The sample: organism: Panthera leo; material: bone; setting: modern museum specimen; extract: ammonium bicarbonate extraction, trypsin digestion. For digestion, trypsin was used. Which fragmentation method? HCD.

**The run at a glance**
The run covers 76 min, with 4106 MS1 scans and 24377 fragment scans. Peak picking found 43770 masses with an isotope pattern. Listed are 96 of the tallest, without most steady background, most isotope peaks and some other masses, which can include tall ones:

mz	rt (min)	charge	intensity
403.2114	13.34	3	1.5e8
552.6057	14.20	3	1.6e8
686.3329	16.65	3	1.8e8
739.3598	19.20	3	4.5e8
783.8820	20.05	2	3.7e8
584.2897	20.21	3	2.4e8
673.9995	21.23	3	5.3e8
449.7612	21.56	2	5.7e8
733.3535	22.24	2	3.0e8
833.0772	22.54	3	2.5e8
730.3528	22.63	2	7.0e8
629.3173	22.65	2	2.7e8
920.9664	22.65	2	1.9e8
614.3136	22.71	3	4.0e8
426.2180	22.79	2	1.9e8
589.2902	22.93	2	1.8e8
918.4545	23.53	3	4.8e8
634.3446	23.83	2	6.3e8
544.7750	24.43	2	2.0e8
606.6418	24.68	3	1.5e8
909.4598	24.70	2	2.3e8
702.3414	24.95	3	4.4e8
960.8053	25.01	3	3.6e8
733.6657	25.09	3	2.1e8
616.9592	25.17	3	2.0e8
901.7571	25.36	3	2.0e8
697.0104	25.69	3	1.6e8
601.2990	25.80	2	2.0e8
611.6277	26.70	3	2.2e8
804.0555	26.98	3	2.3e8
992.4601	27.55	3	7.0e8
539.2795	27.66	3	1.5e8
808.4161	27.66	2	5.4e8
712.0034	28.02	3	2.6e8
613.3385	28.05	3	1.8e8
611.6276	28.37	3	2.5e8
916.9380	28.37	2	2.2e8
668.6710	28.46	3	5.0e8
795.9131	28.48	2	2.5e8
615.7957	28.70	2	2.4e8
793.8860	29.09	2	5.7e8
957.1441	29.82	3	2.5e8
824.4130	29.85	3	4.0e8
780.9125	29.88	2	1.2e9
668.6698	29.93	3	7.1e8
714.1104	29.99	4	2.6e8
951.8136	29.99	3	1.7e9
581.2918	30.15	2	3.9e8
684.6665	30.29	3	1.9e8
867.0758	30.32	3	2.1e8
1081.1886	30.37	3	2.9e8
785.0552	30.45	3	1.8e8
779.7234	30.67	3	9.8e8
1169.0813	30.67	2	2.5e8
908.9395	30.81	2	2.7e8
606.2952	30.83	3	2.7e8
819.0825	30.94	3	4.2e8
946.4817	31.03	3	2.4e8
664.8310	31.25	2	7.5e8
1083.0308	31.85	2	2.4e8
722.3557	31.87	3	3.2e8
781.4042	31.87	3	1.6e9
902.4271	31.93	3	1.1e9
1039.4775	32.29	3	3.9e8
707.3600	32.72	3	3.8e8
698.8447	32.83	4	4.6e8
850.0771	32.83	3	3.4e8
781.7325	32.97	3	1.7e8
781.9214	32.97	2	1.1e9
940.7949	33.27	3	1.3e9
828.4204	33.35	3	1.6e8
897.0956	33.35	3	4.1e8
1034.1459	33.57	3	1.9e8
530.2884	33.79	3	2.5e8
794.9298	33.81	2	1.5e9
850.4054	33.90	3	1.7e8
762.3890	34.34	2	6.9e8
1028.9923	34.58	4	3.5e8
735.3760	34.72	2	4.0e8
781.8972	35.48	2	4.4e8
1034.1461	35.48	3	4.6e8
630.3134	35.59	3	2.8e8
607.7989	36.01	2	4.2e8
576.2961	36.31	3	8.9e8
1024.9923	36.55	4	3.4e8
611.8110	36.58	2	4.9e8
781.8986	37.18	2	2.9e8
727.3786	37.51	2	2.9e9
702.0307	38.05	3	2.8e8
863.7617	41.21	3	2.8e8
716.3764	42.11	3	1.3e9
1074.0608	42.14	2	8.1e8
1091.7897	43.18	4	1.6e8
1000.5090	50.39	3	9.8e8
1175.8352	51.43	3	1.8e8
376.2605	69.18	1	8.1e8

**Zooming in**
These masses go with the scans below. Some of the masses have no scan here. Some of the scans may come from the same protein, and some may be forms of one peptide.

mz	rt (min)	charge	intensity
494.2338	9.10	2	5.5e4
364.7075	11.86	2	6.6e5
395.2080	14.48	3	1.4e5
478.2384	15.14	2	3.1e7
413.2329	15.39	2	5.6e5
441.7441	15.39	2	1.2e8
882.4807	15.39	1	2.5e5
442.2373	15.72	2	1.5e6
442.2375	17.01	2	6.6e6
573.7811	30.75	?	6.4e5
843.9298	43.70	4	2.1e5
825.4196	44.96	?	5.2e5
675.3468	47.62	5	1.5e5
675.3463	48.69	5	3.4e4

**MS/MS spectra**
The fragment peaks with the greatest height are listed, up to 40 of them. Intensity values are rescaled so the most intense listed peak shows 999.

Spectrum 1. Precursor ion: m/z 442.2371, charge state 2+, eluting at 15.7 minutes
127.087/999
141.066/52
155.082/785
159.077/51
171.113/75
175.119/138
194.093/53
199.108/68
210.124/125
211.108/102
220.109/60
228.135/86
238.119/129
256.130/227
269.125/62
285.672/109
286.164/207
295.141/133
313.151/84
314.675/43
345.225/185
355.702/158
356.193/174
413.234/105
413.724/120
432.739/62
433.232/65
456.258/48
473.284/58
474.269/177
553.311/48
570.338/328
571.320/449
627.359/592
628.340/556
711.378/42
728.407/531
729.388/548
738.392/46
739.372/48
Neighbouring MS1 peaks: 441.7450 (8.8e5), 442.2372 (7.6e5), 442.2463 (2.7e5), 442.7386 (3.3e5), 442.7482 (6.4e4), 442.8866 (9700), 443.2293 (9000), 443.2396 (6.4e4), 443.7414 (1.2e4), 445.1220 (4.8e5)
Matches:
1) GPTGPQ[Deamidated]GIR (confidence 98%)
From: Collagen type I alpha 2 chain (COL1A2, A0A8C8XMR9, Panthera leo)
Ions assigned: 127.09 = a2; 141.07 = internal TG-H2O; 155.08 = b2; 159.08 = internal TG; 171.11 = internal GI; 175.12 = y1; 199.11 = internal PT; 228.14 = a3; 238.12 = b3-H2O; 256.13 = b3; 286.16 = y5++; 295.14 = b4-H2O; 313.15 = b4; 314.68 = y6++; 345.23 = y3; 356.19 = y7-H2O++; 413.72 = y8++; 433.23 = prec-H2O++; 456.26 = y4-H2O; 474.27 = y4; 571.32 = y5; 628.34 = y6; 711.38 = y7-H2O; 729.39 = y7

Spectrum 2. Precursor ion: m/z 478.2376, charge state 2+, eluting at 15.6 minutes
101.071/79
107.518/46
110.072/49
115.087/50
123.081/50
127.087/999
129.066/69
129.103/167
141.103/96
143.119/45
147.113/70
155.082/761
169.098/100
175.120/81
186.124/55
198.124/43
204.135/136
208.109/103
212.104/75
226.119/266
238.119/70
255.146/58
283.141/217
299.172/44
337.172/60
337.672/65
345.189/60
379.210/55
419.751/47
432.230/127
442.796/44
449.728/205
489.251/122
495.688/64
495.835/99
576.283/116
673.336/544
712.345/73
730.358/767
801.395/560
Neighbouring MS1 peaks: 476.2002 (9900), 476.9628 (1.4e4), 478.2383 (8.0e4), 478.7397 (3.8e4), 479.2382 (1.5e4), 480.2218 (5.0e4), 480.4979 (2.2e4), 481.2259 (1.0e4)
Matches:
1) GPAGPSGPMGK (confidence 99%)
From: Collagen type I alpha 2 chain (COL1A2, A0A8C8XMR9, Panthera leo)
Ions assigned: 101.07 = internal AG-CO; 127.09 = a2; 129.07 = internal AG; 129.10 = y1-H2O; 141.10 = internal PA-CO; 147.11 = y1; 155.08 = b2; 169.10 = internal PA; 186.12 = y2-H2O; 198.12 = a3; 204.14 = y2; 208.11 = b3-H2O; 226.12 = b3; 255.15 = a4; 283.14 = b4; 337.17 = y7++; 432.23 = y4; 449.73 = y10++; 489.25 = y5; 576.28 = y6; 673.34 = y7; 712.35 = y8-H2O; 730.36 = y8; 801.40 = y9

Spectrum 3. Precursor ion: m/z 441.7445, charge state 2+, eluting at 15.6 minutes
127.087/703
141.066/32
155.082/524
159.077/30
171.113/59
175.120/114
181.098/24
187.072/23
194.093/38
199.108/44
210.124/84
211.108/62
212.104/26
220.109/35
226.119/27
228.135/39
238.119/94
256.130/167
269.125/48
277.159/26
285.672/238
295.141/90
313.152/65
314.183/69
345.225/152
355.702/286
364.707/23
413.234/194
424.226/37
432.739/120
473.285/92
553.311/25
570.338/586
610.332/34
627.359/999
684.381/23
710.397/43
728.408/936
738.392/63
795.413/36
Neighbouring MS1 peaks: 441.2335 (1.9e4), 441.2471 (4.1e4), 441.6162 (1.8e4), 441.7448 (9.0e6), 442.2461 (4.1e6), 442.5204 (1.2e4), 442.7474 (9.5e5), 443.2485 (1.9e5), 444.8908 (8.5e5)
Relative to scan 1, this peptide measures about 0.99 Da lighter. Shared peaks include that scan's b2, b3, b4, y1 and y3. Moved by the same mass, divided by the ion's charge: that scan's y4 to 473.29, y5 to 570.34, y5++ to 285.67, y6 to 627.36, y6++ to 314.18.
Matches:
1) GPTGPQGIR (confidence 99%)
From: Collagen type I alpha 2 chain (COL1A2, A0A8C8XMR9, Panthera leo)
Ions assigned: 127.09 = a2; 141.07 = internal TG-H2O; 155.08 = b2; 159.08 = internal TG; 171.11 = internal GI; 175.12 = y1; 181.10 = internal PT-H2O; 199.11 = internal PT; 226.12 = internal PQ; 228.14 = a3; 238.12 = b3-H2O; 256.13 = b3; 277.16 = y5-NH3++; 285.67 = y5++; 295.14 = b4-H2O; 313.15 = b4; 314.18 = y6++; 345.23 = y3; 355.70 = y7-H2O++; 364.71 = y7++; 413.23 = y8++; 432.74 = prec-H2O++; 473.29 = y4; 553.31 = y5-NH3; 570.34 = y5; 610.33 = y6-NH3; 627.36 = y6; 710.40 = y7-H2O; 728.41 = y7

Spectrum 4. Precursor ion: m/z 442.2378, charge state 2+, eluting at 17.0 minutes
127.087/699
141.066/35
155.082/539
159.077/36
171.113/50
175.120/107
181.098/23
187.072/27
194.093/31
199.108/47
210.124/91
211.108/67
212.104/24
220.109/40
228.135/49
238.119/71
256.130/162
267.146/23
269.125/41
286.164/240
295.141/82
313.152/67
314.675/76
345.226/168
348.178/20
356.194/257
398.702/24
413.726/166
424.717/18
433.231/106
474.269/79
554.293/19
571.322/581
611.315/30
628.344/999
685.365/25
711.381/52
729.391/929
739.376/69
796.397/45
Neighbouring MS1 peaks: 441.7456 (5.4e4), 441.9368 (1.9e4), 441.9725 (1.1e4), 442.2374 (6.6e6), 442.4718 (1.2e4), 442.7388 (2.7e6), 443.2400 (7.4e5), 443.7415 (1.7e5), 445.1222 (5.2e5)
Same precursor as scan 1. The peaks in common include scan 1's y3, y4, y5, y5++, y6, y6++, y7 and y8++.
Matches:
1) GPTGPQ[Deamidated]GIR (confidence 99%)
From: Collagen type I alpha 2 chain (COL1A2, A0A8C8XMR9, Panthera leo)
Ions assigned: 127.09 = a2; 141.07 = internal TG-H2O; 155.08 = b2; 159.08 = internal TG; 171.11 = internal GI; 175.12 = y1; 181.10 = internal PT-H2O; 187.07 = internal Q[Deamidated]G; 199.11 = internal PT; 228.14 = a3; 238.12 = b3-H2O; 256.13 = b3; 286.16 = y5++; 295.14 = b4-H2O; 313.15 = b4; 314.68 = y6++; 345.23 = y3; 356.19 = y7-H2O++; 413.73 = y8++; 433.23 = prec-H2O++; 474.27 = y4; 554.29 = y5-NH3; 571.32 = y5; 611.32 = y6-NH3; 628.34 = y6; 711.38 = y7-H2O; 729.39 = y7

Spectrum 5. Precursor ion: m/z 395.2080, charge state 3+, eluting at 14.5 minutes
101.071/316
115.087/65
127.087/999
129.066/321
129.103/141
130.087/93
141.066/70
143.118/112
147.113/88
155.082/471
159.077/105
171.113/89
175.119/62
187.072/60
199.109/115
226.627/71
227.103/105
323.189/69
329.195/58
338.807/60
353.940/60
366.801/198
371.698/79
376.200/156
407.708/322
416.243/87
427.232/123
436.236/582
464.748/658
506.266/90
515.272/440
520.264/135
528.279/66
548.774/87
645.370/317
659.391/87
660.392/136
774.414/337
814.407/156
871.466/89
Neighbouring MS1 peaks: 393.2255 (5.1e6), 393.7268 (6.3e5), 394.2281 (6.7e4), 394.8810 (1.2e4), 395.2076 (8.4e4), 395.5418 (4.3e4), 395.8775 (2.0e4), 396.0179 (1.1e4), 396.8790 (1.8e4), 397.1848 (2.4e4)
Compared with scan 4, the neutral mass is about 300.14 Da heavier. Shared peaks include scan 4's b2. Moved by the same mass, divided by the ion's charge: scan 4's y3 to 645.37 (y6 here), y4 to 774.41 (y7 here), y5 to 871.47 (y8 here), y5++ to 436.24 (y8++ here), y6++ to 464.75 (y9++ here).
Matches:
1) GPTGPQ[Deamidated]GIRGDK (confidence 99%)
From: Collagen type I alpha 2 chain (COL1A2, A0A8C8XMR9, Panthera leo)
Ions assigned: 127.09 = a2; 129.10 = y1-H2O; 130.09 = y1-NH3; 141.07 = internal TG-H2O; 143.12 = internal GI-CO; 147.11 = y1; 155.08 = b2; 159.08 = internal TG; 171.11 = internal GI; 187.07 = internal Q[Deamidated]G; 199.11 = internal PT; 227.10 = internal PQ[Deamidated]; 323.19 = y6++; 376.20 = y11+++; 427.23 = y8-H2O++; 436.24 = y8++; 464.75 = y9++; 506.27 = y10-H2O++; 515.27 = y10++; 645.37 = y6; 774.41 = y7; 871.47 = y8

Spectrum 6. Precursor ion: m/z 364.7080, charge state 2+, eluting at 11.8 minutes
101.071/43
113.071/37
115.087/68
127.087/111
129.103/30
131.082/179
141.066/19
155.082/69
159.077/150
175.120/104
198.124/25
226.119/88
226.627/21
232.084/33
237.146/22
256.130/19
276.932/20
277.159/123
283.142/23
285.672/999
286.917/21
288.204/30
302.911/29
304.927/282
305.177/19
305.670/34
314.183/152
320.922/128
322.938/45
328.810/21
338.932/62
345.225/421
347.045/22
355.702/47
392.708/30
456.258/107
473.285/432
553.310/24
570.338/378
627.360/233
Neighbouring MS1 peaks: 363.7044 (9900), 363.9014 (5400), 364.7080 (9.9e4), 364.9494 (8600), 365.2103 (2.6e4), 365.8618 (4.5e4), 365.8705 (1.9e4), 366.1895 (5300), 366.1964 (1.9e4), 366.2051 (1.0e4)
Compared with scan 3, this peptide measures about 154.07 Da lighter. The peaks in common include scan 3's y1, y3, y4, y5, y5++, y6 and y6++. Moved by the same mass: scan 3's b4 to 159.08 (b2 here).
Matches:
1) TGPQGIR (confidence 99%)
From: Collagen type I alpha 2 chain (COL1A2, A0A8C8XMR9, Panthera leo)
Ions assigned: 101.07 = Q immonium; 127.09 = internal GP-CO; 131.08 = a2; 141.07 = b2-H2O; 155.08 = internal GP; 159.08 = b2; 175.12 = y1; 198.12 = internal PQ-CO; 226.12 = internal PQ; 237.15 = y4++; 256.13 = b3; 277.16 = y5-NH3++; 283.14 = internal GPQ; 285.67 = y5++; 288.20 = y2; 305.67 = y6-NH3++; 314.18 = y6++; 345.23 = y3; 355.70 = prec-H2O++; 456.26 = y4-NH3; 473.29 = y4; 553.31 = y5-NH3; 570.34 = y5; 627.36 = y6

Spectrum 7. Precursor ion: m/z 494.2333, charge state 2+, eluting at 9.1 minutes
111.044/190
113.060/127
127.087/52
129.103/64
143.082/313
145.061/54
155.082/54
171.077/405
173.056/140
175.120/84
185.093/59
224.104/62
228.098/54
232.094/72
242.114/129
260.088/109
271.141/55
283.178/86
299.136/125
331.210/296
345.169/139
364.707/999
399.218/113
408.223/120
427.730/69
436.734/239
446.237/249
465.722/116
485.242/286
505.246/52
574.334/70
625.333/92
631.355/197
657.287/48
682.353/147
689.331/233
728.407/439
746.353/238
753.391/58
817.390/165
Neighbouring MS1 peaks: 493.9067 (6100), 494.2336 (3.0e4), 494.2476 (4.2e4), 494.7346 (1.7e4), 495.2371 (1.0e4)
Matches:
1) GP[Oxidation]AGPSGPM[Oxidation]GK (confidence 70%)
2) GP[Oxidation]AGPSGP[Oxidation]MGK (confidence 20%)
Too few site-determining ions to place the modification firmly.
From: Collagen type I alpha 2 chain (COL1A2, A0A8C8XMR9, Panthera leo)
Ions assigned (top candidate): 129.10 = y1-H2O; 143.08 = a2; 171.08 = b2; 224.10 = b3-H2O; 242.11 = b3; 271.14 = a4; 299.14 = b4; 345.17 = y7++; 465.72 = y10++; 505.25 = y5; 625.33 = y7-CH4SO; 682.35 = y8-CH4SO; 689.33 = y7; 746.35 = y8; 753.39 = y9-CH4SO; 817.39 = y9

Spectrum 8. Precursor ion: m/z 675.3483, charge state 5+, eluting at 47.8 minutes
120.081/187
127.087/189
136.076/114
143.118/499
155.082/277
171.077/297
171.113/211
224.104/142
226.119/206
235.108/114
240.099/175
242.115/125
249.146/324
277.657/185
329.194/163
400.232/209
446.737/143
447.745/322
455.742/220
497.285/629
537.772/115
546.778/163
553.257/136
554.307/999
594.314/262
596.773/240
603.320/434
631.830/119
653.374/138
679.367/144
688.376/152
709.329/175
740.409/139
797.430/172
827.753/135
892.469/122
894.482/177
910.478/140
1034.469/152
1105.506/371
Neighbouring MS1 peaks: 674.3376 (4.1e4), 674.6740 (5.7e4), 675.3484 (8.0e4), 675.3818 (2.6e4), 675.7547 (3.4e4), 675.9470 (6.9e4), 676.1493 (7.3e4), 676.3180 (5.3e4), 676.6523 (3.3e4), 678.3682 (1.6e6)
Matches:
1) GLP[Oxidation]GLKGHNGLQGLP[Oxidation]GLAGQHGDQGAP[Oxidation]GSVGPAGPR (confidence 25%)
2) none of these (confidence 75%)
From: Collagen type I alpha 2 chain (COL1A2, A0A8C8XMR9, Panthera leo), if the peptide is right
Ions assigned: 127.09 = internal GP-CO; 143.12 = a2; 155.08 = internal GP; 171.08 = internal P[Oxidation]G; 171.11 = b2; 226.12 = internal GPA; 242.12 = internal GAP[Oxidation]; 249.15 = y5++; 277.66 = y6++; 329.19 = y3; 400.23 = y4; 446.74 = y10-H2O++; 455.74 = y10++; 497.29 = y5; 554.31 = y6; 653.37 = y7; 740.41 = y8; 797.43 = y9; 892.47 = y10-H2O; 910.48 = y10

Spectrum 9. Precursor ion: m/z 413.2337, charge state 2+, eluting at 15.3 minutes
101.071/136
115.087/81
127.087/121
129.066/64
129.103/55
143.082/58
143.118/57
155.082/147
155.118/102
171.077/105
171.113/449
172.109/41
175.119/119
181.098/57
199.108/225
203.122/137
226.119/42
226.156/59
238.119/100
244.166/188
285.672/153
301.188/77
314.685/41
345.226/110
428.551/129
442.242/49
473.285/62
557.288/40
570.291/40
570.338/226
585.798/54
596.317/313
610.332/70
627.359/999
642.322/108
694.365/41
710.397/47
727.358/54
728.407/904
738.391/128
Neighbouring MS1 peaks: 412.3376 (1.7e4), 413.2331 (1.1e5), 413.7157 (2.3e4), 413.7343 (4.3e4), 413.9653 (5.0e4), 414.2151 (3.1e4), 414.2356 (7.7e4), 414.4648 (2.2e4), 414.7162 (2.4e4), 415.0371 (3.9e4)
Compared with scan 3, the neutral mass is about 57.02 Da lighter. The two peak together, so the shorter may have broken off the longer in the ion source. The peaks in common include that scan's y1, y3, y4, y5, y5++, y6 and y7. Shifted by that mass: that scan's b3 to 199.11 (b2 here).
Matches:
1) PTGPQGIR (confidence 99%)
From: Collagen type I alpha 2 chain (COL1A2, A0A8C8XMR9, Panthera leo)
Ions assigned: 101.07 = Q immonium; 127.09 = internal GP-CO; 155.08 = internal GP; 171.11 = a2; 175.12 = y1; 181.10 = b2-H2O; 199.11 = b2; 226.12 = internal PQ; 238.12 = b3-H2O; 285.67 = y5++; 345.23 = y3; 473.29 = y4; 570.34 = y5; 610.33 = y6-NH3; 627.36 = y6; 710.40 = y7-H2O; 728.41 = y7

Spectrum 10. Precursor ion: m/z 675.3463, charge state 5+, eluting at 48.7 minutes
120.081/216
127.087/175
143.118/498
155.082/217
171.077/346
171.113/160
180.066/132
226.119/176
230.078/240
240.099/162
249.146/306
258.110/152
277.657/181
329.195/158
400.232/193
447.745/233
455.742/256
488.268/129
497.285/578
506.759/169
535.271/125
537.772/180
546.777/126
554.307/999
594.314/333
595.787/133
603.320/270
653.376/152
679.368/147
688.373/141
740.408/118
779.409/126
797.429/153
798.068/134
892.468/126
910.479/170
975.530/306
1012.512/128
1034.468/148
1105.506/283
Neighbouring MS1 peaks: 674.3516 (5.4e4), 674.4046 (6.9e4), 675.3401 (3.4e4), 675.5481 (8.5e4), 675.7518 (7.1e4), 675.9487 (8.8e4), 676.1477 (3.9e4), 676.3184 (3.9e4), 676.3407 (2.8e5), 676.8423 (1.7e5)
Matches:
1) GLP[Oxidation]GLKGHNGLQGLP[Oxidation]GLAGQHGDQGAP[Oxidation]GSVGPAGPR (confidence 25%)
2) none of these (confidence 75%)
From: Collagen type I alpha 2 chain (COL1A2, A0A8C8XMR9, Panthera leo), if the peptide is right
Ions assigned: 127.09 = internal GP-CO; 143.12 = a2; 155.08 = internal GP; 171.08 = internal P[Oxidation]G; 171.11 = b2; 226.12 = internal GPA; 240.10 = internal P[Oxidation]GS-H2O; 249.15 = y5++; 258.11 = internal P[Oxidation]GS; 277.66 = y6++; 329.20 = y3; 400.23 = y4; 455.74 = y10++; 497.29 = y5; 554.31 = y6; 653.38 = y7; 740.41 = y8; 797.43 = y9; 892.47 = y10-H2O; 910.48 = y10

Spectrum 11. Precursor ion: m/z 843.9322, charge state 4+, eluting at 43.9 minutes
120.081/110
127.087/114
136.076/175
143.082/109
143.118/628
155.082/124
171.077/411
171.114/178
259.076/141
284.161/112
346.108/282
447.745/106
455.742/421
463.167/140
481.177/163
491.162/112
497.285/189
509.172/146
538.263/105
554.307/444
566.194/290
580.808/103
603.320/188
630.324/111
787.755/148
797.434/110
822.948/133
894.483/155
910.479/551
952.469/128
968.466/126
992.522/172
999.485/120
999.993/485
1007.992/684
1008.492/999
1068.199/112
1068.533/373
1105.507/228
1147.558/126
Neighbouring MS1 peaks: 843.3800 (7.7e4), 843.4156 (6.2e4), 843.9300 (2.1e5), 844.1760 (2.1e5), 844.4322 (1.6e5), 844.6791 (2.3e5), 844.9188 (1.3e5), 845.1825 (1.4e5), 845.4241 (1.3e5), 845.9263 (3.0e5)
Matches:
1) GLP[Oxidation]GLKGHNGLQGLP[Oxidation]GLAGQHGDQGAP[Oxidation]GSVGPAGPR (confidence 35%)
2) none of these (confidence 65%)
From: Collagen type I alpha 2 chain (COL1A2, A0A8C8XMR9, Panthera leo), if the peptide is right
Ions assigned: 143.12 = a2; 171.11 = b2; 284.16 = b3; 455.74 = y10++; 497.29 = y5; 554.31 = y6; 797.43 = y9; 910.48 = y10; 999.49 = y22-NH3++; 1007.99 = y22++; 1008.49 = y22++ isotope

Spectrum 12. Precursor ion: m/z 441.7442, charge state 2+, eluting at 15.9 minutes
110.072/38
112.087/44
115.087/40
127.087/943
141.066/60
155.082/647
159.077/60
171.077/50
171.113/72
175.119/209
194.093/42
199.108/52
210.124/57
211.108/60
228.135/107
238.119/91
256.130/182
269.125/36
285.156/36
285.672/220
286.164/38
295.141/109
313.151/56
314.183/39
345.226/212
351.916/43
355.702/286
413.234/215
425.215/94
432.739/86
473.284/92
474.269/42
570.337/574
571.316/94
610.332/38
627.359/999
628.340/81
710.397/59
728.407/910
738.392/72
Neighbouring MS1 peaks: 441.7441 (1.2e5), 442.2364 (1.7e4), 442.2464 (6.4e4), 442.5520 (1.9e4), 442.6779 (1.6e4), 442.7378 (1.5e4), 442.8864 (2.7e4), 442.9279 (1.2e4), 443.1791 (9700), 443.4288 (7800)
Same precursor as scan 3 and at about the same time. Recurring here: that scan's y3, y4, y5, y5++, y6, y6++, y7 and y8++.
Matches:
1) GPTGPQGIR (confidence 99%)
From: Collagen type I alpha 2 chain (COL1A2, A0A8C8XMR9, Panthera leo)
Ions assigned: 112.09 = R-NH3 immonium; 127.09 = a2; 141.07 = internal TG-H2O; 155.08 = b2; 159.08 = internal TG; 171.11 = internal GI; 175.12 = y1; 199.11 = internal PT; 228.14 = a3; 238.12 = b3-H2O; 256.13 = b3; 285.16 = a4; 285.67 = y5++; 295.14 = b4-H2O; 313.15 = b4; 314.18 = y6++; 345.23 = y3; 355.70 = y7-H2O++; 413.23 = y8++; 432.74 = prec-H2O++; 473.28 = y4; 570.34 = y5; 610.33 = y6-NH3; 627.36 = y6; 710.40 = y7-H2O; 728.41 = y7

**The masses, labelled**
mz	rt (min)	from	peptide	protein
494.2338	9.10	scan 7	GP[Oxidation]AGPSGPM[Oxidation]GK (site uncertain)	COL1A2
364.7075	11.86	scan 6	TGPQGIR	COL1A2
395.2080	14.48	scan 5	GPTGPQ[Deamidated]GIRGDK	COL1A2
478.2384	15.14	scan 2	GPAGPSGPMGK	COL1A2
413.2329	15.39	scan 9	PTGPQGIR	COL1A2
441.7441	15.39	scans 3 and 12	GPTGPQGIR	COL1A2
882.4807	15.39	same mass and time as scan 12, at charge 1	GPTGPQGIR	COL1A2
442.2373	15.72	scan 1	GPTGPQ[Deamidated]GIR	COL1A2
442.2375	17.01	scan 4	GPTGPQ[Deamidated]GIR	COL1A2
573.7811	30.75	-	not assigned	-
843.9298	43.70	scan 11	GLP[Oxidation]GLKGHNGLQGLP[Oxidation]GLAGQHGDQGAP[Oxidation]GSVGPAGPR (only a guess)	COL1A2, if the peptide is right
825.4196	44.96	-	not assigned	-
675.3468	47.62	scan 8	GLP[Oxidation]GLKGHNGLQGLP[Oxidation]GLAGQHGDQGAP[Oxidation]GSVGPAGPR (only a guess)	COL1A2, if the peptide is right
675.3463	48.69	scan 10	GLP[Oxidation]GLKGHNGLQGLP[Oxidation]GLAGQHGDQGAP[Oxidation]GSVGPAGPR (only a guess)	COL1A2, if the peptide is right

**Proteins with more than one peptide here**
- Scans 1, 2, 3, 4, 5, 6, 7, 9 and 12: 5 peptides of Collagen type I alpha 2 chain (COL1A2, A0A8C8XMR9, Panthera leo). These scans cover residues 998-1009 and 1055-1065 of its 1367 residues. Scans 8, 10 and 11 may belong here too.